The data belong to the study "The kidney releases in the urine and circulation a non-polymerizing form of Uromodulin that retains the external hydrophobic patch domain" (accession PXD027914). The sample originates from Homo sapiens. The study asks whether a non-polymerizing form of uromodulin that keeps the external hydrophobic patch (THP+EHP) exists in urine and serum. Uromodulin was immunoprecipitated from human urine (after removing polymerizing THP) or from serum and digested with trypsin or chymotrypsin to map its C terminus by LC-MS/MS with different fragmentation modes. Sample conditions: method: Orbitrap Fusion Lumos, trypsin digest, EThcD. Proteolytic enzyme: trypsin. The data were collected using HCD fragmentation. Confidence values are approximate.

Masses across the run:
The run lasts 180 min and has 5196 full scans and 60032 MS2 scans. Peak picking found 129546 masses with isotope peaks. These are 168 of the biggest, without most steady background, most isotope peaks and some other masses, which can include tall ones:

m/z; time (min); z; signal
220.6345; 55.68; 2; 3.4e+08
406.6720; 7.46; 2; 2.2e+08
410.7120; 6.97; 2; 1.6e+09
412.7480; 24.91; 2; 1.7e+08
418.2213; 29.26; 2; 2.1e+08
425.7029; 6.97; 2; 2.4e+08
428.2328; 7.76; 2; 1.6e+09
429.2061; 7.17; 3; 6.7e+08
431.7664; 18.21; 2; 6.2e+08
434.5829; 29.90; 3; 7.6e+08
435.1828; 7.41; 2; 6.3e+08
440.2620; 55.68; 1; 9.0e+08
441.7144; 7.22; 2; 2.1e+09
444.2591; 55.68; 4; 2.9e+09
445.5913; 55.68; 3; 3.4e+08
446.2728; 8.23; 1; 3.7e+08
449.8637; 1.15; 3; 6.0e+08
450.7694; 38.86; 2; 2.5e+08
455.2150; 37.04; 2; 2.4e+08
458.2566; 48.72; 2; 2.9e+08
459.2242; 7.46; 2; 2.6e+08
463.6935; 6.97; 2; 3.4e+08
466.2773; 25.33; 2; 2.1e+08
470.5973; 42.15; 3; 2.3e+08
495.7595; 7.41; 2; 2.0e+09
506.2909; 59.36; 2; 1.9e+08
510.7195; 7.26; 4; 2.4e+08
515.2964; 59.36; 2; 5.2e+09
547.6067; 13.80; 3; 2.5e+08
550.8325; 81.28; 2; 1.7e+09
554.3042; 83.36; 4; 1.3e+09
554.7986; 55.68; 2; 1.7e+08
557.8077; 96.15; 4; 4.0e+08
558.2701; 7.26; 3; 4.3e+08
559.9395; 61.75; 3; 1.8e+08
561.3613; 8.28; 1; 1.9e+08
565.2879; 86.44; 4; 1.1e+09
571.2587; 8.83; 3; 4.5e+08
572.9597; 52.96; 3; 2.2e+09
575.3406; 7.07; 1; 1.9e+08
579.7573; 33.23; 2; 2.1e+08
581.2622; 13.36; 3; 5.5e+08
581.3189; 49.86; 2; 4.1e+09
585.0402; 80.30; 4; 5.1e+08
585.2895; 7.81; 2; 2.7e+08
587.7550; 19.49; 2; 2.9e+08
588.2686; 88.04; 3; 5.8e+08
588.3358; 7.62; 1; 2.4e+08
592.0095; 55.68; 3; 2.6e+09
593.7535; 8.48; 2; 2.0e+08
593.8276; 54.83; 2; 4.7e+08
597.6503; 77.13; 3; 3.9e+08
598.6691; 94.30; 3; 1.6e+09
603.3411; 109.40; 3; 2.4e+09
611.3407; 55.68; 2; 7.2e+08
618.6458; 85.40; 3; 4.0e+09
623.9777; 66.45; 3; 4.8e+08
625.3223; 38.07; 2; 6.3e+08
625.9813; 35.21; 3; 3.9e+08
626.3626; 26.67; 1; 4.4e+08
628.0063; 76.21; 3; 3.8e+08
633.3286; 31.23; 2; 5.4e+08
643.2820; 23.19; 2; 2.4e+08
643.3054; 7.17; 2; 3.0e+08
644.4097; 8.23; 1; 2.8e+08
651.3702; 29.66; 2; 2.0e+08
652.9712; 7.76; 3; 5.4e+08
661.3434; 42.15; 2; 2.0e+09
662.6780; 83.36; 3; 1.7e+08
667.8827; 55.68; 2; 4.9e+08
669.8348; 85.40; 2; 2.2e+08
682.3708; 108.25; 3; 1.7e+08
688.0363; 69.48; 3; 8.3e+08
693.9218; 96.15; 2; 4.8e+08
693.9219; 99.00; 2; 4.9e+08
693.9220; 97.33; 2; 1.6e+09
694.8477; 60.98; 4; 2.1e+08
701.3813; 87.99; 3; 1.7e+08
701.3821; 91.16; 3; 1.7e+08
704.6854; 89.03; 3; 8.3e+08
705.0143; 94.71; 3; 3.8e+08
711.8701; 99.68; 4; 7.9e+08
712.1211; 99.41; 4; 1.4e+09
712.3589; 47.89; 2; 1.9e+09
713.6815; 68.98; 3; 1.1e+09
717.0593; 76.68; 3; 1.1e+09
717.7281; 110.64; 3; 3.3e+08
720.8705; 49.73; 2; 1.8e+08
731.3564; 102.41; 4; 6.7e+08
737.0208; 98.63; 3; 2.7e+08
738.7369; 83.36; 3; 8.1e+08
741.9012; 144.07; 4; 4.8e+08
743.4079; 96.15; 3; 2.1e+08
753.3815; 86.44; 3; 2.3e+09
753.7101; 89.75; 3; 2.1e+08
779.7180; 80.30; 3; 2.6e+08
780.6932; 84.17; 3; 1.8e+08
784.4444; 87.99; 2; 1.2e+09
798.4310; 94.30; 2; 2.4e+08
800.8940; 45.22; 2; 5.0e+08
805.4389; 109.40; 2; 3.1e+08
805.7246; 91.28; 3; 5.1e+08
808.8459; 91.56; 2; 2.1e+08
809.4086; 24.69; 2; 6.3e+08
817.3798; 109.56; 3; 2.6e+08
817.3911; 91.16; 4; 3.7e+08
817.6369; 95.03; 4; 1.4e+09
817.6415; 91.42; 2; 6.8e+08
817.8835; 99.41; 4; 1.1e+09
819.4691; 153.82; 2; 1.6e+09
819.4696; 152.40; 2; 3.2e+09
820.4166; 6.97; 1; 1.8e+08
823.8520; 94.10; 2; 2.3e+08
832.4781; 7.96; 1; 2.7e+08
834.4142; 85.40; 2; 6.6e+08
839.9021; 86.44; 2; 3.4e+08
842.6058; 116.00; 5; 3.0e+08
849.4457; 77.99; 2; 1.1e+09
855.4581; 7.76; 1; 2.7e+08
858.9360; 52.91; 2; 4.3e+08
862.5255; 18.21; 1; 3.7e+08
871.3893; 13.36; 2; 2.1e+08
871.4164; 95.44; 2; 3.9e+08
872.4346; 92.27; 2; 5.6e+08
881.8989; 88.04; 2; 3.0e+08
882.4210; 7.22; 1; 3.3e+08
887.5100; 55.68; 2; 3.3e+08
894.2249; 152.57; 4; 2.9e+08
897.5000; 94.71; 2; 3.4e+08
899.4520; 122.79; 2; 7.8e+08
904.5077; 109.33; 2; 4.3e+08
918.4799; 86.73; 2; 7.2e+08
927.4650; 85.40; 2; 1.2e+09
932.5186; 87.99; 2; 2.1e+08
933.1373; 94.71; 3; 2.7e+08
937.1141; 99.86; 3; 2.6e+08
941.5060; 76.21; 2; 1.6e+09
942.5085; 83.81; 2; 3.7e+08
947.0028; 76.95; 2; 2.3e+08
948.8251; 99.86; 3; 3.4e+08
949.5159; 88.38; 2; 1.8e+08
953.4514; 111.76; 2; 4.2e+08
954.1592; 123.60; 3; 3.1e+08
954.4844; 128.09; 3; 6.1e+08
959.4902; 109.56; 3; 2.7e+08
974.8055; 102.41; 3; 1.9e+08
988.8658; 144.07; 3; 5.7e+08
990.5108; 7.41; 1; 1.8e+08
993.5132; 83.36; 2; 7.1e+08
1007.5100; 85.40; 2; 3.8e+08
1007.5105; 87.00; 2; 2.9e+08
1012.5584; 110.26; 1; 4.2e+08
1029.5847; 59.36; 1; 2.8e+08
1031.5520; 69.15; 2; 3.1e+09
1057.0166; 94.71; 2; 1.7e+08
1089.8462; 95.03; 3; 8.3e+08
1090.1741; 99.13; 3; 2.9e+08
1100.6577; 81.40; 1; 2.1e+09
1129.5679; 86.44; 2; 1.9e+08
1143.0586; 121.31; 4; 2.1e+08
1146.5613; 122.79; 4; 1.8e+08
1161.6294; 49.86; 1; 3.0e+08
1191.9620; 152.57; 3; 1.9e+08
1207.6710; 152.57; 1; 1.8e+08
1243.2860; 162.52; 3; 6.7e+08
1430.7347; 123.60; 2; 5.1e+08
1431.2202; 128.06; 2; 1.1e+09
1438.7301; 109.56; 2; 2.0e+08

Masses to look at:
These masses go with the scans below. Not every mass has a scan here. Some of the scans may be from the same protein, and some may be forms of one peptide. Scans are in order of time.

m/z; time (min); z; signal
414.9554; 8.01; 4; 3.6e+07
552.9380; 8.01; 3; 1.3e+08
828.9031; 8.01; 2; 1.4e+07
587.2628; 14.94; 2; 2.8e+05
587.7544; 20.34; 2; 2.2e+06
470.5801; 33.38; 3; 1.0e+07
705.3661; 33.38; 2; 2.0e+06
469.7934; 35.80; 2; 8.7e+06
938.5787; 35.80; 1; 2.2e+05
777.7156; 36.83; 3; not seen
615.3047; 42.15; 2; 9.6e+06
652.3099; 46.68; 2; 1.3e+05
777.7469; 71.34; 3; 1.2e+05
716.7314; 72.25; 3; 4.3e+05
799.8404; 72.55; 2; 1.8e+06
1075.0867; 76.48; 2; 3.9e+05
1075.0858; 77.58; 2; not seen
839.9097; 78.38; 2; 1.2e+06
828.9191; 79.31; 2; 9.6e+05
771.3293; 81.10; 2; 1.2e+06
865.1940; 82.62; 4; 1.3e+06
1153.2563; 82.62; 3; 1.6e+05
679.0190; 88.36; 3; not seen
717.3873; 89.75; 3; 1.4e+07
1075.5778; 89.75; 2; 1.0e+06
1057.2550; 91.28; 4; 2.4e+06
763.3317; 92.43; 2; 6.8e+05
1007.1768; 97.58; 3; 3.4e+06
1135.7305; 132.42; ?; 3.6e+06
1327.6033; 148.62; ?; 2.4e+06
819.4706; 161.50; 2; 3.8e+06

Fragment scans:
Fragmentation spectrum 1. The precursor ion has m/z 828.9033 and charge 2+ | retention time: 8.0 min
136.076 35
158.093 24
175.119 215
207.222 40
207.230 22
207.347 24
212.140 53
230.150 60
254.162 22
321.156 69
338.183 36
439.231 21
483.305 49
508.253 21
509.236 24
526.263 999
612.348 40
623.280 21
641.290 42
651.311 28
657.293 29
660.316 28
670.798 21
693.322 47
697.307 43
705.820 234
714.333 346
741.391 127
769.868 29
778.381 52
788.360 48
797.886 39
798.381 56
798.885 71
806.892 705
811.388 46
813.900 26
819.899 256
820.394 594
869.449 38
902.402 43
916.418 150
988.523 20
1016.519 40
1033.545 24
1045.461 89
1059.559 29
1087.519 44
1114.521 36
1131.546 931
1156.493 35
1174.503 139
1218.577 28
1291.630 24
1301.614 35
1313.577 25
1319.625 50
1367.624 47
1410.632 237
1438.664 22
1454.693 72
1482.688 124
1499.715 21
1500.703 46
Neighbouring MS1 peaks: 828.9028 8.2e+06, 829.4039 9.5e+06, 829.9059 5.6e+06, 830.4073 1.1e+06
Best match: TKPREEQFN[+0.9840]STYR
Confidence in the match: 0.99
Close rivals: none
Protein: Immunoglobulin heavy constant gamma 4 (IGHG4, P01861)
Fragment ions: 136.08 imm. Y | 158.09 y1-NH3 | 175.12 y1 | 212.14 b2-H2O | 230.15 b2 | 254.16 int(PR) | 321.16 y2-NH3 | 338.18 y2 | 439.23 y3 | 483.31 b4 | 508.25 y4-H2O | 509.24 y4-NH3 | 526.26 y4 | 612.35 b5 | 623.28 y5-H2O | 641.29 y5 | 651.31 b11-H2O^2 | 657.29 y10-NH3^2 | 660.32 b11^2 | 705.82 y11-NH3^2 | 714.33 y11^2 | 741.39 b6 | 769.87 y12-NH3^2 | 778.38 y12^2 | 788.36 y6 | 819.90 parent-H2O^2 | 820.39 parent-NH3^2 | 869.45 b7 | 916.42 y7 | 988.52 a8 | 1016.52 b8 | 1045.46 y8 | 1114.52 b9-NH3 | 1131.55 b9 | 1156.49 y9-H2O | 1174.50 y9 | 1218.58 b10 | 1291.63 a11 | 1301.61 b11-H2O | 1313.58 y10-NH3 | 1319.63 b11 | 1410.63 y11-NH3 | 1454.69 a12 | 1482.69 b12

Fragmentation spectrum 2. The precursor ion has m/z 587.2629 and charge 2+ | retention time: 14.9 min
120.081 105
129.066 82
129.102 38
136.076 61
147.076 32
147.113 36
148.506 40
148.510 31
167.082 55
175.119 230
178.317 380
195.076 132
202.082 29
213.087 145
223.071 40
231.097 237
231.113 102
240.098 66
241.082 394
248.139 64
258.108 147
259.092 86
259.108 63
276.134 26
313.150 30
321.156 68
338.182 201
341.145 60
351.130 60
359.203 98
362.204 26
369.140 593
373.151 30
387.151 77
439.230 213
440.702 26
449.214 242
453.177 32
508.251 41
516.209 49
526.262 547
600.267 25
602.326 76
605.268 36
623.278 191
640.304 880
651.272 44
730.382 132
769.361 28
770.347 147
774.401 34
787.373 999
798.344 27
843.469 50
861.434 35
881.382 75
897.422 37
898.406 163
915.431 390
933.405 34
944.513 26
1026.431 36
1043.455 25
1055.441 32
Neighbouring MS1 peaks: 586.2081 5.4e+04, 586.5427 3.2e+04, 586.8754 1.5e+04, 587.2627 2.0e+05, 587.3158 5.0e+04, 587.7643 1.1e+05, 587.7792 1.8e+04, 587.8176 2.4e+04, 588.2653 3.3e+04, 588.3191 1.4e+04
Against scan 1, this peptide measures about 483.28 Da lighter. Recurring here: scan 1's y1, y2, y3 and y4.
Best match: EEQFNSTYR
Confidence in the match: 0.99
Close rivals: none
Protein: Immunoglobulin heavy constant gamma 4 (IGHG4, P01861)
Fragment ions: 120.08 imm. F | 136.08 imm. Y | 175.12 y1 | 202.08 int(NS) | 231.10 a2 | 240.10 int(EQ-H2O) | 241.08 b2-H2O | 248.14 int(QF-CO) | 258.11 int(EQ) | 259.09 b2 | 276.13 int(QF) | 321.16 y2-NH3 | 338.18 y2 | 369.14 b3-H2O | 387.15 b3 | 439.23 y3 | 449.21 y7-H2O^2 | 508.25 y4-H2O | 516.21 b4-H2O | 526.26 y4 | 623.28 y5-NH3 | 640.30 y5 | 769.36 y6-H2O | 770.35 y6-NH3 | 787.37 y6 | 897.42 y7-H2O | 898.41 y7-NH3 | 915.43 y7

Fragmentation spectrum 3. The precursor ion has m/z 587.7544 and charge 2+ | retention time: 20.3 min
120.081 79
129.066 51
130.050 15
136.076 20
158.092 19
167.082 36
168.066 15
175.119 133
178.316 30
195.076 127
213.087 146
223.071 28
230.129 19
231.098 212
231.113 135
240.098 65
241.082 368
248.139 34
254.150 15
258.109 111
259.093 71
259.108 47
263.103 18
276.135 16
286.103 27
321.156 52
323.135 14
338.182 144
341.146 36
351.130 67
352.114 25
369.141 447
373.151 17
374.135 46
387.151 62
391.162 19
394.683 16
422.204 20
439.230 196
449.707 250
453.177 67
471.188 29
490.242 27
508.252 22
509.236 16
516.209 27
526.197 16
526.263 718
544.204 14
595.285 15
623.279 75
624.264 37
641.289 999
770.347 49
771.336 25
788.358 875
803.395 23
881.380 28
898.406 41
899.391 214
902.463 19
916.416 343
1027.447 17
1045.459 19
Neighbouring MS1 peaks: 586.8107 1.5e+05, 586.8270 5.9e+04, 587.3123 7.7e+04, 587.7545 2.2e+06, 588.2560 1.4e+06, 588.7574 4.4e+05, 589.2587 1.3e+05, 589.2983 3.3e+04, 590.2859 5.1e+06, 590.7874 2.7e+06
Compared with scan 2, this peptide measures about 0.98 Da heavier. Recurring here: scan 2's b2, b3, y1, y2, y3 and y4. Shifted by that mass: that scan's y5 to 641.29, y6 to 788.36, y7 to 916.42.
Best match: EEQFN[+0.9840]STYR
Confidence in the match: 0.99
Close rivals: none
Protein: Immunoglobulin heavy constant gamma 4 (IGHG4, P01861)
Fragment ions: 120.08 imm. F | 136.08 imm. Y | 158.09 y1-NH3 | 175.12 y1 | 231.10 a2 | 240.10 int(EQ-H2O) | 241.08 b2-H2O | 248.14 int(QF-CO) | 258.11 int(EQ) | 259.09 b2 | 263.10 int(FN[+0.9840]) | 276.14 int(QF) | 321.16 y2-NH3 | 338.18 y2 | 369.14 b3-H2O | 387.15 b3 | 391.16 int(QFN[+0.9840]) | 394.68 y6^2 | 422.20 y3-NH3 | 439.23 y3 | 449.71 y7-H2O^2 | 508.25 y4-H2O | 509.24 y4-NH3 | 516.21 b4-H2O | 526.26 y4 | 623.28 y5-H2O | 624.26 y5-NH3 | 641.29 y5 | 770.35 y6-H2O | 771.34 y6-NH3 | 788.36 y6 | 898.41 y7-H2O | 899.39 y7-NH3 | 916.42 y7 | 1027.45 y8-H2O | 1045.46 y8

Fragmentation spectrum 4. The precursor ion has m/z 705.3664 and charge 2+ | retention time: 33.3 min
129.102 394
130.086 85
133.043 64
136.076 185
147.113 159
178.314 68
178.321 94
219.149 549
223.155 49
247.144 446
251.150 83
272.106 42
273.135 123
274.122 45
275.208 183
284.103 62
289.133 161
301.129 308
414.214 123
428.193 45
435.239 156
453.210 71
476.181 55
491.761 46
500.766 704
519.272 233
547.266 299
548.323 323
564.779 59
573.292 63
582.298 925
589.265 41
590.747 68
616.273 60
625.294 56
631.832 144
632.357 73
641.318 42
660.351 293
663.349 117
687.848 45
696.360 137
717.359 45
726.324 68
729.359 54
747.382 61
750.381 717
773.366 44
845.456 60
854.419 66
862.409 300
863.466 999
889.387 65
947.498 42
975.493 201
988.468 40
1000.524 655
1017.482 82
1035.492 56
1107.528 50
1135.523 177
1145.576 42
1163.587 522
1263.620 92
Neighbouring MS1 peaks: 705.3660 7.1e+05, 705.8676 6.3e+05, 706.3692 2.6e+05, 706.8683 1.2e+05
Best match: FVYHLSDLC[+57.0215]KK
Confidence in the match: 0.99
Close rivals: none
Protein: Immunoglobulin J chain (JCHAIN, P01591)
Fragment ions: 129.10 y1-H2O | 130.09 y1-NH3 | 133.04 imm. C(cam) | 136.08 imm. Y | 147.11 y1 | 219.15 a2 | 223.16 int(HL-CO) | 247.14 b2 | 251.15 int(HL) | 273.14 int(YH-CO) | 274.12 int(LC[+57.0215]) | 275.21 y2 | 289.13 int(C[+57.0215]K) | 301.13 int(YH) | 414.21 int(YHL) | 435.24 y3 | 453.21 int(HLSD) | 476.18 int(SDLC[+57.0215]) | 491.76 y8-H2O^2 | 500.77 y8^2 | 519.27 a4 | 547.27 b4 | 548.32 y4 | 573.29 y9-H2O^2 | 582.30 y9^2 | 631.83 y10^2 | 632.36 a5 | 660.35 b5 | 663.35 y5 | 696.36 parent-H2O^2 | 747.38 b6 | 750.38 y6 | 845.46 y7-H2O | 862.41 b7 | 863.47 y7 | 947.50 a8 | 975.49 b8 | 1000.52 y8 | 1107.53 a9 | 1135.52 b9 | 1145.58 y9-H2O | 1163.59 y9 | 1263.62 b10

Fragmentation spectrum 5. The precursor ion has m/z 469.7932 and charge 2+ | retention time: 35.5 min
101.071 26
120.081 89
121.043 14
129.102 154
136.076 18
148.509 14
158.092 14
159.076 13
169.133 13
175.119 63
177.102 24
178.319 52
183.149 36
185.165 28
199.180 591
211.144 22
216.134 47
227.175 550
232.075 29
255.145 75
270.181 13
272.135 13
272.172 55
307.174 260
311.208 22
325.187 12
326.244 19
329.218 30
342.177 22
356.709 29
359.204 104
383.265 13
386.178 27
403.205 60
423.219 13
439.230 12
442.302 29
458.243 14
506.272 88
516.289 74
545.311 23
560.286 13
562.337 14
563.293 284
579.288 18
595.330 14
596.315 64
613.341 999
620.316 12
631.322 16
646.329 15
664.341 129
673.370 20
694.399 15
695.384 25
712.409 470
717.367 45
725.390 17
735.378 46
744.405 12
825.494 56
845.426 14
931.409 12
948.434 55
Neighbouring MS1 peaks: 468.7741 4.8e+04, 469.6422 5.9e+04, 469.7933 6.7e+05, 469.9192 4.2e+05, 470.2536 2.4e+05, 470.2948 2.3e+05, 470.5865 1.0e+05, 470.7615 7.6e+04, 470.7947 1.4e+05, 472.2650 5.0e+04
Best match: IIVPLNNR
Confidence in the match: 0.99
Close rivals: none
Protein: Immunoglobulin J chain (JCHAIN, P01591)
Fragment ions: 158.09 y1-NH3 | 175.12 y1 | 183.15 int(PL-CO) | 199.18 a2 | 211.14 int(PL) | 227.18 b2 | 272.14 y2-NH3 | 307.17 y5^2 | 325.19 int(PLN) | 326.24 b3 | 342.18 int(LNN) | 356.71 y6^2 | 386.18 y3-NH3 | 403.21 y3 | 439.23 int(PLNN) | 516.29 y4 | 596.32 y5-NH3 | 613.34 y5 | 695.38 y6-NH3 | 712.41 y6 | 825.49 y7

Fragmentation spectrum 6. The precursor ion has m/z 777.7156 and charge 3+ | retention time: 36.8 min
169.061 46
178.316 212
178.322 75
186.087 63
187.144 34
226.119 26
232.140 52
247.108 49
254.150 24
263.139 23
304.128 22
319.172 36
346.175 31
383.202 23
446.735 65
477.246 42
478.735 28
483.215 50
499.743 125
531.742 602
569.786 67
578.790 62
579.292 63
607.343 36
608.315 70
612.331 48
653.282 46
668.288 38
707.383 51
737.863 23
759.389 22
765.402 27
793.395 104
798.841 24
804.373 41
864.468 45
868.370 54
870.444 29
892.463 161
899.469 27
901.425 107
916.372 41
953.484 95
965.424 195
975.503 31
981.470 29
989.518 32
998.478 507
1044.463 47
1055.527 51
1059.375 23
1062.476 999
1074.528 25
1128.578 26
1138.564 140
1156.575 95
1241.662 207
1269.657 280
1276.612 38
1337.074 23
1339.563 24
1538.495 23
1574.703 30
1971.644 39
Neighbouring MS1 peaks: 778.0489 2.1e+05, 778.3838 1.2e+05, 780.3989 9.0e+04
Best match: GQPREPQVYTLPPSQEEM[+15.9949]TK
Confidence in the match: 0.90
Close rivals: none
Protein: Immunoglobulin heavy constant gamma 4 (IGHG4, P01861)
Fragment ions: 169.06 b2-NH3 | 186.09 b2 | 226.12 int(QP) | 263.14 int(VY) | 383.20 int(PRE) | 446.74 b8^2 | 483.22 y8^2 | 499.74 y9-CH4SO^2 | 531.74 y9^2 | 569.79 b10-H2O^2 | 578.79 b10^2 | 579.29 b10^2+i | 608.32 int(PREPQ) | 653.28 y5 | 668.29 int(PPSQEE) | 707.38 int(PREPQV) | 765.40 a7 | 793.40 b7 | 804.37 y7-CH4SO | 864.47 a8 | 868.37 y7 | 892.46 b8 | 901.43 y8-CH4SO | 965.42 y8 | 998.48 y9-CH4SO | 1044.46 y9-H2O | 1055.53 b9 | 1062.48 y9 | 1128.58 a10 | 1138.56 b10-H2O | 1156.58 b10 | 1241.66 a11 | 1269.66 b11 | 1276.61 y11

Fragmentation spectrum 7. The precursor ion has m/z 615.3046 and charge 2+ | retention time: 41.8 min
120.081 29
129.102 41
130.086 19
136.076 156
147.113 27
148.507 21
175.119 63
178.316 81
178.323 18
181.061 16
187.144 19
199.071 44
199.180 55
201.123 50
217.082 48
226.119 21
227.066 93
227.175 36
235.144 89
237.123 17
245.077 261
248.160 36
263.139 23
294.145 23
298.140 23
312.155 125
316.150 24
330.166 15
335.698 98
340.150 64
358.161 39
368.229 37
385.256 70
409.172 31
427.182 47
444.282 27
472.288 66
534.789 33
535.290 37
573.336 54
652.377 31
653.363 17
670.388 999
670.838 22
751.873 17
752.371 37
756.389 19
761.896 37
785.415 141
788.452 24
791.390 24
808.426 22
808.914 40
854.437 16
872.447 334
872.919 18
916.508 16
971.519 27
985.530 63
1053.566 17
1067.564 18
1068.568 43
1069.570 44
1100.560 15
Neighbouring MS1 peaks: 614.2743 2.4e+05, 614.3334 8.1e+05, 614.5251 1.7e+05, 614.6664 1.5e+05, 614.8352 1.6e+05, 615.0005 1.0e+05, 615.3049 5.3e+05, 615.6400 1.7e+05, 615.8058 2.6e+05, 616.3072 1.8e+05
Best match: EN[+0.9840]ISDPTSPLR
Confidence in the match: 0.99
Close rivals: none
Protein: Immunoglobulin J chain (JCHAIN, P01591)
Fragment ions: 175.12 y1 | 201.12 int(IS) | 217.08 a2 | 227.07 b2-H2O | 245.08 b2 | 298.14 int(N[+0.9840]IS-H2O) | 316.15 int(N[+0.9840]IS) | 330.17 a3 | 335.70 y6^2 | 340.15 b3-H2O | 358.16 b3 | 368.23 y3-NH3 | 385.26 y3 | 427.18 b4-H2O | 472.29 y4 | 573.34 y5 | 652.38 y6-H2O | 653.36 y6-NH3 | 670.39 y6 | 785.42 y7 | 854.44 y8-H2O | 872.45 y8 | 985.53 y9 | 1100.56 y10

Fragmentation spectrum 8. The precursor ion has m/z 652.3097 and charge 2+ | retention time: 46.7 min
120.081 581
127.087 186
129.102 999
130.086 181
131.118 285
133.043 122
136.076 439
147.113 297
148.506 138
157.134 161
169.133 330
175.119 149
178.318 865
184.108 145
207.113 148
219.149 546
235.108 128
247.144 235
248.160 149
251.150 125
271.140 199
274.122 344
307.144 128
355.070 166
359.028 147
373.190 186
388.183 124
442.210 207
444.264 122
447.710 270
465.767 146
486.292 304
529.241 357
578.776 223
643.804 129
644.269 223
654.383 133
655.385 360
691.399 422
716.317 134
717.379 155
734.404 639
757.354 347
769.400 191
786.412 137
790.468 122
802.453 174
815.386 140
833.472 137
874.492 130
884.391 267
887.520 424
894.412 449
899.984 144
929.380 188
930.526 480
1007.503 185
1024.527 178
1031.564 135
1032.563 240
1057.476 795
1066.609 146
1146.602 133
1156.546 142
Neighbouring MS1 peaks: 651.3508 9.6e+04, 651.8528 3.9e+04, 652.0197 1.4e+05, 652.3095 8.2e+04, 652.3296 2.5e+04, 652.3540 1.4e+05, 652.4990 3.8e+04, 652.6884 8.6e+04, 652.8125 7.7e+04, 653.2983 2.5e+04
Compared with scan 4, this peptide measures about 106.11 Da lighter. Shared peaks include scan 4's b2 and y1. Moved by the same mass, divided by the ion's charge: scan 4's y6 to 644.27 (y5 here), y7 to 757.35 (y6 here), y8 to 894.41 (y7 here), y8^2 to 447.71 (y7^2 here), y9 to 1057.48 (y8 here).
Best match: FVYHLSDLC[+57.0215]K + a sodium ion in place of a proton (+21.982 Da) (site open)
Confidence in the match: 0.90
Close rivals: none
Protein: Immunoglobulin J chain (JCHAIN, P01591)
Fragment ions: 120.08 imm. F | 129.10 y1-H2O | 130.09 y1-NH3 | 133.04 imm. C(cam) | 136.08 imm. Y | 147.11 y1 | 219.15 a2 | 247.14 b2 | 307.14 y2 | 447.71 y7^2 | 529.24 y8^2 | 578.78 y9^2 | 644.27 y5 | 757.35 y6 | 884.39 b7 | 894.41 y7 | 1057.48 y8 | 1156.55 y9

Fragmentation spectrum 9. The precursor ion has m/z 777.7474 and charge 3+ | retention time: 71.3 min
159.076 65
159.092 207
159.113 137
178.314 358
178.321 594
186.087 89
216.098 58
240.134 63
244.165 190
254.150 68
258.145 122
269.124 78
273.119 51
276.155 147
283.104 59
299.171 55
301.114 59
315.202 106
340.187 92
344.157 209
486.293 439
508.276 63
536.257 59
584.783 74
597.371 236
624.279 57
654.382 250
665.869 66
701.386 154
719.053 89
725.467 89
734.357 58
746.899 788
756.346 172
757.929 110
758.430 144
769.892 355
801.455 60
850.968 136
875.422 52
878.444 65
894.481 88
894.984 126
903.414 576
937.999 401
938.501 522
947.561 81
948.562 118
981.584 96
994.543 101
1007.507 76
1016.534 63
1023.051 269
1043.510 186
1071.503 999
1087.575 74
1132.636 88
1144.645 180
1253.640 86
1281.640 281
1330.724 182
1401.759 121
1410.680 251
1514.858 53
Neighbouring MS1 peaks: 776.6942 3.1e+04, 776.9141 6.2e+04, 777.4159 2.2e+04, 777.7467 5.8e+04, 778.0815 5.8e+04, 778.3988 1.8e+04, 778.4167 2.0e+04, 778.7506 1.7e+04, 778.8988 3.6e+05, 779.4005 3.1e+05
Best match: ASQGISSWLAWYQQKPGKAPK
Confidence in the match: 0.99
Close rivals: none
Protein: Immunoglobulin kappa variable 1D-12 (IGKV1D-12, P01611) (or a close relative)
Fragment ions: 159.08 b2 | 159.09 imm. W | 240.13 int(GIS-H2O) | 244.17 y2 | 258.15 int(GIS) | 269.12 b3-H2O | 273.12 int(SQG) | 299.17 int(QGI) | 315.20 y3 | 344.16 b4 | 597.37 y6 | 665.87 y11^2 | 701.39 y12^2 | 725.47 y7 | 757.93 y13^2 | 758.43 y13^2+i | 850.97 y14^2 | 894.48 y15^2 | 894.98 y15^2+i | 938.00 y16^2 | 938.50 y16^2+i | 981.58 y9 | 994.54 y17^2 | 1023.05 y18^2 | 1144.65 y10 | 1330.72 y11 | 1401.76 y12 | 1514.86 y13

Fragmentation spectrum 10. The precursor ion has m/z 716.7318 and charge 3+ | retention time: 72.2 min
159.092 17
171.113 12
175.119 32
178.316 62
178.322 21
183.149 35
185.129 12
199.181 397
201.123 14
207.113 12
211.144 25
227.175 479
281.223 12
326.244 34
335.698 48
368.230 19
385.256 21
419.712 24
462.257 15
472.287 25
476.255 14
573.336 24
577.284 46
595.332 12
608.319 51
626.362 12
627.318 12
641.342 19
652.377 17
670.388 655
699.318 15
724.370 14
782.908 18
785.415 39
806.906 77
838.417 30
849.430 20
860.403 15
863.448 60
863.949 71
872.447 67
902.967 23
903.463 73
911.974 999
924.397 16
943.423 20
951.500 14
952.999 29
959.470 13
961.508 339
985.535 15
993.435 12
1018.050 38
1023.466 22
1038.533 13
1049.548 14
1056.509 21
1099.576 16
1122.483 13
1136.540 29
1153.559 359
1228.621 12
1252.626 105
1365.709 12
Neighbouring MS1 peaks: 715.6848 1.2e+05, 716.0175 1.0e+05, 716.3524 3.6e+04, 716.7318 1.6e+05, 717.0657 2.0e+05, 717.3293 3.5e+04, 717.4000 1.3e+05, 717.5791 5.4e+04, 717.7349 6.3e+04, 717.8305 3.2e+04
Compared with scan 5, the neutral mass is about 1209.60 Da heavier. Recurring here: scan 5's b2, b3 and y1. Moved by the same mass, divided by the ion's charge: scan 5's y5^2 to 911.97 (y16^2 here), y6^2 to 961.51 (y17^2 here).
Best match: IIVPLNNRENISDPTSPLR
Confidence in the match: 0.99
Close rivals: none
Protein: Immunoglobulin J chain (JCHAIN, P01591)
Fragment ions: 175.12 y1 | 183.15 int(PL-CO) | 199.18 a2 | 201.12 int(IS) | 211.14 int(PL) | 227.18 b2 | 326.24 b3 | 335.70 y6^2 | 368.23 y3-NH3 | 385.26 y3 | 472.29 y4 | 573.34 y5 | 595.33 int(PLNNR) | 608.32 y16^3 | 641.34 y17^3 | 652.38 y6-H2O | 670.39 y6 | 724.37 int(PLNNRE) | 785.42 y7 | 806.91 y14^2 | 863.45 y15^2 | 863.95 y15^2+i | 872.45 y8 | 902.97 y16-H2O^2 | 903.46 y16-NH3^2 | 911.97 y16^2 | 953.00 y17-NH3^2 | 961.51 y17^2 | 985.54 y9 | 1018.05 y18^2 | 1099.58 y10 | 1228.62 y11
Probable co-eluting peptide: ADVQAHGEGQEFSITC[+57.0215]LVDEEEM[+15.9949]KK (4+, m/z 717.33): 924.40 y7 | 993.44 b10 | 1023.47 y8 | 1122.48 b11

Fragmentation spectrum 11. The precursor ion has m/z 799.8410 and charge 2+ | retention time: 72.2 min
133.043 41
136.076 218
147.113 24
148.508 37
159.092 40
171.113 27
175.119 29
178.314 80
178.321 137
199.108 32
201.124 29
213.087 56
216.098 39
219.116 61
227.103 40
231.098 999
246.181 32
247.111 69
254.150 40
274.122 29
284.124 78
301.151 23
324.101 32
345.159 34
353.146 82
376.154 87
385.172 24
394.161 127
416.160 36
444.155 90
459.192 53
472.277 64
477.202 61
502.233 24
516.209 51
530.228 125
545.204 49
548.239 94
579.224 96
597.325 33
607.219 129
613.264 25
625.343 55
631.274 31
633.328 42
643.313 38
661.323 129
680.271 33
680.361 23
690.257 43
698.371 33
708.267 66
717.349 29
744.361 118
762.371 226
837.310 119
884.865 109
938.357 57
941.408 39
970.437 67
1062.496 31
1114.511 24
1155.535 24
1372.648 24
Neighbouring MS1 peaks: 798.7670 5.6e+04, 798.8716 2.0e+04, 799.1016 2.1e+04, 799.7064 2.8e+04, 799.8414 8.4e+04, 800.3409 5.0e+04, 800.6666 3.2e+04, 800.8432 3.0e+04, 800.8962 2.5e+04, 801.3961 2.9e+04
Best match: M[+15.9949]VETALTPDAC[+57.0215]YPD
Confidence in the match: 0.99
Close rivals: none
Protein: Immunoglobulin J chain (JCHAIN, P01591)
Fragment ions: 133.04 imm. C(cam) | 136.08 imm. Y | 171.11 int(TP-CO) | 199.11 int(TP) | 213.09 y2-H2O | 219.12 a2 | 231.10 y2 | 247.11 b2 | 284.12 int(PDA) | 324.10 int(C[+57.0215]Y) | 376.15 b3 | 385.17 int(TPDA) | 394.16 y3 | 444.16 int(PDAC[+57.0215]) | 459.19 b4-H2O | 477.20 b4 | 530.23 b5-H2O | 548.24 b5 | 597.33 b6-CH4SO | 607.22 y5-H2O | 633.33 a6 | 643.31 b6-H2O | 661.32 b6 | 698.37 b7-CH4SO | 744.36 b7-H2O | 762.37 b7 | 837.31 y7 | 938.36 y8

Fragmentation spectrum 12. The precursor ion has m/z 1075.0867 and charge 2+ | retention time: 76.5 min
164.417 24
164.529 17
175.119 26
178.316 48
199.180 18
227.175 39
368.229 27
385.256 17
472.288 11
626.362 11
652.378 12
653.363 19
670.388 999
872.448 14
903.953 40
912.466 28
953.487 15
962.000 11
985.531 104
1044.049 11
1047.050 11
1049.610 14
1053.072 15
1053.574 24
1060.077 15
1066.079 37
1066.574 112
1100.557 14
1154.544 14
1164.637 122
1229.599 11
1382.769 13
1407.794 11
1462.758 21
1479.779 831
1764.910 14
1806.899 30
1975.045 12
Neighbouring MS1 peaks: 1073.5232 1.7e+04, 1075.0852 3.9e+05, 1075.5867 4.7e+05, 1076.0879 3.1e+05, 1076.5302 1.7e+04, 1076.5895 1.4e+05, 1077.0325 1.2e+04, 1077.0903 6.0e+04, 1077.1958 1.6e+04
Against scan 10, this peptide measures about 0.99 Da heavier. Recurring here: scan 10's b2, y1, y3, y4, y6, y8 and y9. Shifted by that mass, divided by the ion's charge: that scan's y10 to 1100.56, y11 to 1229.60, y16^2 to 912.47, y17^2 to 962.00.
Best match: IIVPLNNREN[+0.9840]ISDPTSPLR
Confidence in the match: 0.99
Close rivals: none
Protein: Immunoglobulin J chain (JCHAIN, P01591)
Fragment ions: 175.12 y1 | 199.18 a2 | 227.18 b2 | 368.23 y3-NH3 | 385.26 y3 | 472.29 y4 | 652.38 y6-H2O | 653.36 y6-NH3 | 670.39 y6 | 872.45 y8 | 903.95 y16-NH3^2 | 912.47 y16^2 | 953.49 y17-NH3^2 | 962.00 y17^2 | 985.53 y9 | 1049.61 b9 | 1066.08 parent-H2O^2 | 1066.57 parent-NH3^2 | 1100.56 y10 | 1164.64 b10 | 1229.60 y11 | 1462.76 b13-NH3 | 1479.78 b13 | 1764.91 b16 | 1806.90 y16-NH3 | 1975.05 b18

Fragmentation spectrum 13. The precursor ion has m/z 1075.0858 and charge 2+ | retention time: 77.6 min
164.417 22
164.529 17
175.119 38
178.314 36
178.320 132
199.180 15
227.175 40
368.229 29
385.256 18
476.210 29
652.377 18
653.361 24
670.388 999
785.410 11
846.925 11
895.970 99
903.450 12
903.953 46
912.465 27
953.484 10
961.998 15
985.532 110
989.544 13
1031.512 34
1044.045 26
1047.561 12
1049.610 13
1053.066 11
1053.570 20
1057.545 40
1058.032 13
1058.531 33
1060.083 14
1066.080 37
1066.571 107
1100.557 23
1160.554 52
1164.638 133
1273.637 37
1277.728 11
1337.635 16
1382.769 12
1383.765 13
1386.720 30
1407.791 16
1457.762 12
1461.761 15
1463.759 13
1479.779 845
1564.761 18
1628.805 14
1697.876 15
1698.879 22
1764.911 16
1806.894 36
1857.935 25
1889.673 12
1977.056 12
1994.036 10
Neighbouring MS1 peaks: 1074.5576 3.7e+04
The same precursor as scan 12. Recurring here: scan 12's b16, y1, y3, y6, y9, y10, y16^2 and y17^2.
Best match: IIVPLNNREN[+0.9840]ISDPTSPLR
Confidence in the match: 0.99
Close rivals: none
Protein: Immunoglobulin J chain (JCHAIN, P01591)
Fragment ions: 175.12 y1 | 199.18 a2 | 227.18 b2 | 368.23 y3-NH3 | 385.26 y3 | 652.38 y6-H2O | 653.36 y6-NH3 | 670.39 y6 | 785.41 y7 | 903.95 y16-NH3^2 | 912.47 y16^2 | 953.48 y17-NH3^2 | 962.00 y17^2 | 985.53 y9 | 1049.61 b9 | 1066.08 parent-H2O^2 | 1066.57 parent-NH3^2 | 1100.56 y10 | 1164.64 b10 | 1277.73 b11 | 1461.76 b13-H2O | 1479.78 b13 | 1764.91 b16 | 1806.89 y16-NH3

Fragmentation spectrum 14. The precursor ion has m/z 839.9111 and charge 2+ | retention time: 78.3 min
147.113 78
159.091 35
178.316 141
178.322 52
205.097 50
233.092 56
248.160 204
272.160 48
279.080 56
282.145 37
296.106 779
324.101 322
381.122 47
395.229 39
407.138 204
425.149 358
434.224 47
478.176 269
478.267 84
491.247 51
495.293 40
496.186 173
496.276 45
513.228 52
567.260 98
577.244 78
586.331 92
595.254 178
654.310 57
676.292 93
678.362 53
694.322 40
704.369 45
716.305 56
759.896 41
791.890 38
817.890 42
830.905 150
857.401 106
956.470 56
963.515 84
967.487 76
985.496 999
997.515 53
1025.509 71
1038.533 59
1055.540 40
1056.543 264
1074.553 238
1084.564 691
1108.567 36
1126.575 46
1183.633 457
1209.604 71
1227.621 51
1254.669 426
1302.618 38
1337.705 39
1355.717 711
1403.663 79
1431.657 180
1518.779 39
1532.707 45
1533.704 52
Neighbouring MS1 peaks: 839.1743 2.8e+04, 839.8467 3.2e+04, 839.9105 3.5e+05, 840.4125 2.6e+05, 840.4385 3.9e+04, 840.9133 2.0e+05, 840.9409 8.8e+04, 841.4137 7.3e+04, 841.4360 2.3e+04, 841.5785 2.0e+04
Best match: unknown

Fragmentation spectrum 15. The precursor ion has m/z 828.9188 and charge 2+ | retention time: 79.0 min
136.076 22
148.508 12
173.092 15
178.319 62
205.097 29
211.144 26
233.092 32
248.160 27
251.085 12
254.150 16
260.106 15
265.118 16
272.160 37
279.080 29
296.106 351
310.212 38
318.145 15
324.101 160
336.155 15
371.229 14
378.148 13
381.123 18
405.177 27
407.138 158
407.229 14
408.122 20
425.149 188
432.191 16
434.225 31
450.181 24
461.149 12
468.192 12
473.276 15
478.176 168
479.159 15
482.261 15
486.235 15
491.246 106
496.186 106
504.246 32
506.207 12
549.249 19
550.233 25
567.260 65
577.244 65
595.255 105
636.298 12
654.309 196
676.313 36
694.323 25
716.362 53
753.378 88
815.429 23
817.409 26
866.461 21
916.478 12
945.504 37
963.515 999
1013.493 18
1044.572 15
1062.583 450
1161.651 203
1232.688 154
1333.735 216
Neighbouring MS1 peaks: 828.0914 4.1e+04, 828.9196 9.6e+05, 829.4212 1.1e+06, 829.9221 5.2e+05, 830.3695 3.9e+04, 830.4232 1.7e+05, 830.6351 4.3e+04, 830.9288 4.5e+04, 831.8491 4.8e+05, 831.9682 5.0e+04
Best match: C[+57.0215]YTAVVPLVYGGETK
Confidence in the match: 0.99
Close rivals: none
Protein: Immunoglobulin J chain (JCHAIN, P01591)
Fragment ions: 136.08 imm. Y | 173.09 int(TA) | 211.14 int(PL) | 248.16 y2 | 254.15 int(TAV-H2O) | 265.12 int(YT) | 272.16 int(TAV) | 296.11 a2 | 310.21 int(VPL) | 318.15 int(YTA-H2O) | 324.10 b2 | 336.16 int(YTA) | 371.23 int(TAVV) | 407.14 b3-H2O | 425.15 b3 | 434.23 y4 | 468.19 a4 | 473.28 int(PLVY) | 478.18 b4-H2O | 482.26 y9^2 | 491.25 y5 | 496.19 b4 | 567.26 a5 | 577.24 b5-H2O | 595.26 b5 | 636.30 y6-H2O | 654.31 y6 | 676.31 b6-H2O | 694.32 b6 | 753.38 y7 | 866.46 y8 | 945.50 y9-H2O | 963.52 y9 | 1044.57 y10-H2O | 1062.58 y10 | 1161.65 y11 | 1232.69 y12 | 1333.74 y13

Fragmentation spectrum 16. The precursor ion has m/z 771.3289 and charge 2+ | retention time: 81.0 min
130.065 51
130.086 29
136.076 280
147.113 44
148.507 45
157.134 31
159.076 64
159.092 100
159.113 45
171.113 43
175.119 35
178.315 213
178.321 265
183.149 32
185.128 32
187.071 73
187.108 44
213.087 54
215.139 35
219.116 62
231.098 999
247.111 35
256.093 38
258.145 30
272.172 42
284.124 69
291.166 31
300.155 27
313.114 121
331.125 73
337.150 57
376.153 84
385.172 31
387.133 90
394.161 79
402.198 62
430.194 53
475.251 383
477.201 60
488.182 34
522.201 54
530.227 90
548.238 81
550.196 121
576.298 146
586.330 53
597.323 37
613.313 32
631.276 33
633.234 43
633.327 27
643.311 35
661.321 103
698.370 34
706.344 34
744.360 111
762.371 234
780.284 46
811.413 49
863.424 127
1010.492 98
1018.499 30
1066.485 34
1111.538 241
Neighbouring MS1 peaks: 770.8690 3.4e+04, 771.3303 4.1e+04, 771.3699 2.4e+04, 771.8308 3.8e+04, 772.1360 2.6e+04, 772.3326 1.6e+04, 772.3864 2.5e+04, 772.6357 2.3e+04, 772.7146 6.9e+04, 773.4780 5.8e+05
Against scan 11, this peptide measures about 57.02 Da lighter. Shared peaks include scan 11's b2, b3, b4, b5, b6, b7, y2 and y3. Shifted by that mass: that scan's y7 to 780.28.
Best match: M[+15.9949]VETALTPDACYPD
Confidence in the match: 0.99
Close rivals: none
Protein: Immunoglobulin J chain (JCHAIN, P01591)
Fragment ions: 136.08 imm. Y | 157.13 int(AL-CO) | 159.08 int(DA-CO) | 185.13 int(AL) | 187.07 int(DA) | 213.09 y2-H2O | 215.14 int(LT) | 219.12 a2 | 231.10 y2 | 247.11 b2 | 284.12 int(PDA) | 376.15 b3 | 385.17 int(TPDA) | 387.13 int(PDAC) | 394.16 y3 | 477.20 b4 | 530.23 b5-H2O | 548.24 b5 | 550.20 y5-H2O | 597.32 b6-CH4SO | 633.33 a6 | 643.31 b6-H2O | 661.32 b6 | 698.37 b7-CH4SO | 744.36 b7-H2O | 762.37 b7 | 780.28 y7

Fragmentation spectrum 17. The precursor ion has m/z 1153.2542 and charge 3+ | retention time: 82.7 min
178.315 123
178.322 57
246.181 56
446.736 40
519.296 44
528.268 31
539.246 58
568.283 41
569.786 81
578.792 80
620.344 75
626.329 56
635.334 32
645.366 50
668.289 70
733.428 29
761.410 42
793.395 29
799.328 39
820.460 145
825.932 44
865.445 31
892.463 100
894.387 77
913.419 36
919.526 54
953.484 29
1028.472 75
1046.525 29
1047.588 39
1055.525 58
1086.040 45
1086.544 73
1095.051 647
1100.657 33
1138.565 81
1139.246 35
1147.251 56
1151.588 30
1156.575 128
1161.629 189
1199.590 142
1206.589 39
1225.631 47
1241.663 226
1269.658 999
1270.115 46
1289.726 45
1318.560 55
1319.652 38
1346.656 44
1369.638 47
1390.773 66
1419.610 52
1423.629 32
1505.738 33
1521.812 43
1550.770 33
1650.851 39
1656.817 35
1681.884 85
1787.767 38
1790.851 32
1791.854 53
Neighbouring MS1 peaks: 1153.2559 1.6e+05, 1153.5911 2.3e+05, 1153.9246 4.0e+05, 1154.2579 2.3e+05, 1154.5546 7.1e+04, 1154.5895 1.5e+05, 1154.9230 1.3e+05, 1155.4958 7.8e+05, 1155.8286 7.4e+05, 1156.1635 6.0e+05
Against scan 6, the neutral mass is about 1126.62 Da heavier. Shared peaks include that scan's b7, b8, b8^2, b9, b10, b10^2 and b11. Shifted by that mass, divided by the ion's charge: scan 6's y8^2 to 1046.53 (y18^2 here), y9^2 to 1095.05 (y19^2 here).
Best match: GQPREPQVYTLPPSQEEMTKNQVSLTC[+57.0215]LVK
Confidence in the match: 0.99
Close rivals: none
Protein: Immunoglobulin heavy constant gamma 4 (IGHG4, P01861)
Fragment ions: 246.18 y2 | 446.74 b8^2 | 519.30 y4 | 528.27 b9^2 | 539.25 int(PPSQE) | 568.28 b5 | 569.79 b10-H2O^2 | 578.79 b10^2 | 620.34 y5 | 626.33 b11-H2O^2 | 635.33 b11^2 | 645.37 y11^2 | 668.29 int(PPSQEE) | 733.43 y6 | 761.41 y13^2 | 793.40 b7 | 820.46 y7 | 825.93 y14^2 | 892.46 b8 | 919.53 y8 | 1046.53 y18^2 | 1047.59 y9 | 1055.53 b9 | 1086.04 y19-H2O^2 | 1086.54 y19-NH3^2 | 1095.05 y19^2 | 1138.57 b10-H2O | 1147.25 parent-H2O^3 | 1151.59 y20^2 | 1156.58 b10 | 1161.63 y10 | 1241.66 a11 | 1269.66 b11 | 1270.12 b22^2 | 1289.73 y11 | 1319.65 b23^2 | 1390.77 y12 | 1521.81 y13 | 1650.85 y14

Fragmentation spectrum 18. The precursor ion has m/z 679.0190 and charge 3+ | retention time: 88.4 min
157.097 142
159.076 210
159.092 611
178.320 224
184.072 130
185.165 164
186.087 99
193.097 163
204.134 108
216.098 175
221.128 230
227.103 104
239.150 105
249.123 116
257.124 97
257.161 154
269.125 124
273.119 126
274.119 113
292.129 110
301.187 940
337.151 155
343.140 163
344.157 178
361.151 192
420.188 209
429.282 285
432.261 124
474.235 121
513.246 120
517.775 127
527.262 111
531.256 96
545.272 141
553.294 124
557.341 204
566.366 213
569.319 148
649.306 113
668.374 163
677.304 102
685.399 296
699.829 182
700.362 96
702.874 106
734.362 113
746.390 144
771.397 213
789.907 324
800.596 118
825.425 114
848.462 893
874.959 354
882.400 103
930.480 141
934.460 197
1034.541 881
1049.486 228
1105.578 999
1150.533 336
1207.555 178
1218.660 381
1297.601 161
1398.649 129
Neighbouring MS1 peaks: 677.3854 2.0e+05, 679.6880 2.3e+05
Compared with scan 9, the neutral mass is about 296.19 Da lighter. The peaks in common include scan 9's b2 and b4. Shifted by that mass: that scan's y6 to 301.19 (y3 here), y7 to 429.28 (y4 here), y9 to 685.40 (y6 here), y10 to 848.46 (y7 here), y11 to 1034.54 (y8 here).
Best match: ASQGISSWLAWYQQKPGK
Confidence in the match: 0.99
Close rivals: none
Protein: Immunoglobulin kappa variable 1D-12 (IGKV1D-12, P01611) (or a close relative)
Fragment ions: 159.08 b2 | 159.09 imm. W | 186.09 int(QG) | 204.13 y2 | 216.10 int(SQ) | 257.12 int(QQ) | 257.16 int(QK) | 269.13 b3-H2O | 273.12 int(SQG) | 274.12 int(SW) | 292.13 int(YQ) | 301.19 y3 | 343.14 int(SSW-H2O) | 344.16 b4 | 361.15 int(SSW) | 420.19 int(YQQ) | 429.28 y4 | 474.24 int(ISSW) | 517.78 y8^2 | 553.29 y9^2 | 557.34 y5 | 668.37 y6-NH3 | 685.40 y6 | 702.87 y11^2 | 746.39 y12^2 | 789.91 y13^2 | 848.46 y7 | 874.96 y15^2 | 1034.54 y8 | 1105.58 y9 | 1218.66 y10

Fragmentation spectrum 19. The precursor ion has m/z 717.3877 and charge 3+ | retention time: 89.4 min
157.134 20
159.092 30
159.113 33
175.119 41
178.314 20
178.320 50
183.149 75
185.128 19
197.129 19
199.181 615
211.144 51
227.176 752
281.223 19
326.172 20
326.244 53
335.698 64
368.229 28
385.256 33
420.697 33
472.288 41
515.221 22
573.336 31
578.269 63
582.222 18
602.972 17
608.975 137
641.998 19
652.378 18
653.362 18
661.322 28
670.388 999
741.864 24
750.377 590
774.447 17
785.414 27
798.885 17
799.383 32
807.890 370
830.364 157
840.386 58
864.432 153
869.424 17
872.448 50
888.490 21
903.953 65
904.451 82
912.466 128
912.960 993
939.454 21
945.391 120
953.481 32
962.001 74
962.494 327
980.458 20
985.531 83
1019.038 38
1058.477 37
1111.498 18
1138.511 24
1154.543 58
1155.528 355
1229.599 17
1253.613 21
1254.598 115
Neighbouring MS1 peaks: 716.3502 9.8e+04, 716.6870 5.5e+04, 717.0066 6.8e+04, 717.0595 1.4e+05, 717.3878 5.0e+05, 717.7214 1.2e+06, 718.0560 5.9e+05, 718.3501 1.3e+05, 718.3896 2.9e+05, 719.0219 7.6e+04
Compared with scan 12, this peptide measures about 0.98 Da heavier. The peaks in common include that scan's b2, y1, y3, y4, y6, y8, y9 and y11. Moved by the same mass, divided by the ion's charge: that scan's y16^2 to 912.96, y17^2 to 962.49.
Best match: IIVPLN[+0.9840]NREN[+0.9840]ISDPTSPLR
Confidence in the match: 0.90
Close rivals: IIVPLN[+0.9840]N[+0.9840]RENISDPTSPLR 0.10
Protein: Immunoglobulin J chain (JCHAIN, P01591)
Fragment ions for the leading candidate: 175.12 y1 | 183.15 int(PL-CO) | 197.13 int(VP) | 199.18 a2 | 211.14 int(PL) | 227.18 b2 | 326.17 int(PLN[+0.9840]) | 326.24 b3 | 335.70 y6^2 | 368.23 y3-NH3 | 385.26 y3 | 472.29 y4 | 515.22 int(N[+0.9840]NRE) | 573.34 y5 | 608.98 y16^3 | 642.00 y17^3 | 652.38 y6-H2O | 653.36 y6-NH3 | 670.39 y6 | 741.86 y13-NH3^2 | 750.38 y13^2 | 785.41 y7 | 798.89 y14-H2O^2 | 799.38 y14-NH3^2 | 807.89 y14^2 | 864.43 y15^2 | 872.45 y8 | 903.95 y16-H2O^2 | 904.45 y16-NH3^2 | 912.96 y16^2 | 953.48 y17-H2O^2 | 962.49 y17^2 | 985.53 y9 | 1019.04 y18^2 | 1229.60 y11

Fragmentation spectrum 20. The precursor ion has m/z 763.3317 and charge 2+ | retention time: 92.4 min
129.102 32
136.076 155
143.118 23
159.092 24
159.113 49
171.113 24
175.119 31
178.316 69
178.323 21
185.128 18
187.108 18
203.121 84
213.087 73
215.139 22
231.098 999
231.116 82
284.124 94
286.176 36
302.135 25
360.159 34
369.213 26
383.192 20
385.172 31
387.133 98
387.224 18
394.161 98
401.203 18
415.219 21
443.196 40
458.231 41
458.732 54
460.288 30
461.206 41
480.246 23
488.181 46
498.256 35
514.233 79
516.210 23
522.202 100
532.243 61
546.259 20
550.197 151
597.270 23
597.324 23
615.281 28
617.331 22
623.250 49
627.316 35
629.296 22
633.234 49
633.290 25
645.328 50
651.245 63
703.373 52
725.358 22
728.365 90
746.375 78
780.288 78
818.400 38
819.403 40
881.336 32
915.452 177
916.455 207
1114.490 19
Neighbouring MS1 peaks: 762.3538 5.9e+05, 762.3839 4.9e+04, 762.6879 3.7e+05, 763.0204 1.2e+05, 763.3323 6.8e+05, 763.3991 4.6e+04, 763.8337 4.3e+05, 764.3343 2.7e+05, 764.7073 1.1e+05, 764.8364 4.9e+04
Against scan 16, this peptide measures about 15.99 Da lighter. The peaks in common include scan 16's y2, y3 and y7. Moved by the same mass: scan 16's b2 to 231.12, b3 to 360.16, b4 to 461.21, b5 to 532.24, b6 to 645.33.
Best match: MVETALTPDACYPD
Confidence in the match: 0.99
Close rivals: none
Protein: Immunoglobulin J chain (JCHAIN, P01591)
Fragment ions: 136.08 imm. Y | 185.13 int(AL) | 203.12 a2 | 213.09 y2-H2O | 215.14 int(LT) | 231.10 y2 | 231.12 b2 | 284.12 int(PDA) | 286.18 int(TAL) | 302.14 int(ETA) | 360.16 b3 | 385.17 int(TPDA) | 387.13 int(PDAC) | 387.22 int(TALT) | 394.16 y3 | 401.20 int(VETA) | 415.22 int(ETAL) | 443.20 b4-H2O | 461.21 b4 | 514.23 b5-H2O | 532.24 b5 | 550.20 y5-H2O | 617.33 a6 | 627.32 b6-H2O | 645.33 b6 | 728.37 b7-H2O | 746.38 b7 | 780.29 y7 | 881.34 y8 | 1114.49 b11-H2O

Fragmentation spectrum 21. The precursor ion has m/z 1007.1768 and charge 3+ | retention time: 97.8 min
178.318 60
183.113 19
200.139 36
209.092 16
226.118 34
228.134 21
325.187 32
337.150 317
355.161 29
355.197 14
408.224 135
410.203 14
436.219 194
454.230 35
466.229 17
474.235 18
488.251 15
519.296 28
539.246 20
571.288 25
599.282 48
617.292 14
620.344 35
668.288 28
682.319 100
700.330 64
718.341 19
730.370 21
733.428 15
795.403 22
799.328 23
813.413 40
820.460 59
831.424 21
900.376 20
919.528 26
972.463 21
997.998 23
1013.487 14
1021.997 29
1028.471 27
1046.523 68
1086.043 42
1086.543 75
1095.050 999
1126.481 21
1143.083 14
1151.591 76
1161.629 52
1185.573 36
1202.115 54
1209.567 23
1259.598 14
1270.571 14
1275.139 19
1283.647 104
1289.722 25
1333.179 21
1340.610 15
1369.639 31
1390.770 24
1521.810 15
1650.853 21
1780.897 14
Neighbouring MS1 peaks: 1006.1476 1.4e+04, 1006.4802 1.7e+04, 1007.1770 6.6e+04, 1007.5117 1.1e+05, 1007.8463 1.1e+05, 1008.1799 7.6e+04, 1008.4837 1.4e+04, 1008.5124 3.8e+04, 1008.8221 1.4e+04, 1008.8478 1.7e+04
Compared with scan 17, the neutral mass is about 438.23 Da lighter. Recurring here: that scan's y10, y11, y12, y13, y14, y18^2, y19^2 and y20^2. Shifted by that mass: that scan's b7 to 355.16 (b3 here), b8 to 454.23 (b4 here), b9 to 617.29 (b5 here), b10 to 718.34 (b6 here), b11 to 831.42 (b7 here).
Best match: EPQVYTLPPSQEEMTKNQVSLTC[+57.0215]LVK
Confidence in the match: 0.99
Close rivals: none
Protein: Immunoglobulin heavy constant gamma 4 (IGHG4, P01861)
Fragment ions: 200.14 int(QV-CO) | 209.09 b2-H2O | 226.12 int(PQ) | 228.13 int(QV) | 325.19 int(PQV) | 337.15 b3-H2O | 355.16 b3 | 410.20 int(PPSQ) | 436.22 b4-H2O | 454.23 b4 | 474.24 int(TC[+57.0215]LV) | 488.25 int(PQVY) | 519.30 y4 | 539.25 int(PPSQE) | 599.28 b5-H2O | 617.29 b5 | 620.34 y5 | 668.29 int(PPSQEE) | 700.33 b6-H2O | 718.34 b6 | 733.43 y6 | 813.41 b7-H2O | 820.46 y7 | 831.42 b7 | 919.53 y8 | 998.00 y17^2 | 1046.52 y18^2 | 1086.04 y19-H2O^2 | 1086.54 y19-NH3^2 | 1095.05 y19^2 | 1143.08 y20-NH3^2 | 1151.59 y20^2 | 1161.63 y10 | 1202.12 y21^2 | 1275.14 y22-NH3^2 | 1283.65 y22^2 | 1289.72 y11 | 1333.18 y23^2 | 1390.77 y12 | 1521.81 y13 | 1650.85 y14

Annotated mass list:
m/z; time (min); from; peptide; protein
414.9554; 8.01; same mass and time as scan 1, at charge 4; TKPREEQFN[+0.9840]STYR; IGHG4
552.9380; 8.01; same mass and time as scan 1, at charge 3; TKPREEQFN[+0.9840]STYR; IGHG4
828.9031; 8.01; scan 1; TKPREEQFN[+0.9840]STYR; IGHG4
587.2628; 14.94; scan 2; EEQFNSTYR; IGHG4
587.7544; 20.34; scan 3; EEQFN[+0.9840]STYR; IGHG4
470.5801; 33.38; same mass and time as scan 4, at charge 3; FVYHLSDLC[+57.0215]KK; JCHAIN
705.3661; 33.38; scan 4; FVYHLSDLC[+57.0215]KK; JCHAIN
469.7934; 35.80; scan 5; IIVPLNNR; JCHAIN
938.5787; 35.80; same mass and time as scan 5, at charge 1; IIVPLNNR; JCHAIN
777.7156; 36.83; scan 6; GQPREPQVYTLPPSQEEM[+15.9949]TK; IGHG4
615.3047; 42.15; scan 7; EN[+0.9840]ISDPTSPLR; JCHAIN
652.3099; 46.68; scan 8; FVYHLSDLC[+57.0215]K, carrying a sodium ion in place of a proton (+21.982 Da) at an undetermined site; JCHAIN
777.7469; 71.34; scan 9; ASQGISSWLAWYQQKPGKAPK; IGKV1D-12 (or a close relative)
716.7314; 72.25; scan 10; IIVPLNNRENISDPTSPLR; JCHAIN
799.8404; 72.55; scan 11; M[+15.9949]VETALTPDAC[+57.0215]YPD; JCHAIN
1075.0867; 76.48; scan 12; IIVPLNNREN[+0.9840]ISDPTSPLR; JCHAIN
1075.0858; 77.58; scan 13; IIVPLNNREN[+0.9840]ISDPTSPLR; JCHAIN
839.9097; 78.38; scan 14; unlabelled; -
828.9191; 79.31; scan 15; C[+57.0215]YTAVVPLVYGGETK; JCHAIN
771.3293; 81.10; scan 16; M[+15.9949]VETALTPDACYPD; JCHAIN
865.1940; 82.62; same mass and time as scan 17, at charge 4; GQPREPQVYTLPPSQEEMTKNQVSLTC[+57.0215]LVK; IGHG4
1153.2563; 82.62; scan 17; GQPREPQVYTLPPSQEEMTKNQVSLTC[+57.0215]LVK; IGHG4
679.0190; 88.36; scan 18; ASQGISSWLAWYQQKPGK; IGKV1D-12 (or a close relative)
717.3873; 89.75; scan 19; IIVPLN[+0.9840]NREN[+0.9840]ISDPTSPLR (site uncertain); JCHAIN
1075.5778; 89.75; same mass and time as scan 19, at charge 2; IIVPLN[+0.9840]NREN[+0.9840]ISDPTSPLR (site uncertain); JCHAIN
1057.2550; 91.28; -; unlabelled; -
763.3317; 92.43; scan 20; MVETALTPDACYPD; JCHAIN
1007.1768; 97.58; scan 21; EPQVYTLPPSQEEMTKNQVSLTC[+57.0215]LVK; IGHG4
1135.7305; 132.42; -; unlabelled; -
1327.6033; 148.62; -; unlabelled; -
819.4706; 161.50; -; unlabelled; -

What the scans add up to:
- Scans 1, 2, 3, 6, 17 and 21: 5 peptides of Immunoglobulin heavy constant gamma 4 (IGHG4, P01861). These scans cover residues 169-181 and 221-250 of its 396 residues.
- Scans 4, 5, 7, 8, 10, 11, 12, 13, 15, 16, 19 and 20: 7 peptides of Immunoglobulin J chain (JCHAIN, P01591). These scans cover residues 62-80, 83-93 and 131-159 of its 159 residues.
- Scans 9 and 18: 2 peptides of Immunoglobulin kappa variable 1D-12 (IGKV1D-12, P01611). These scans cover residues 47-67 of its 117 residues. Each could also come from a close relative.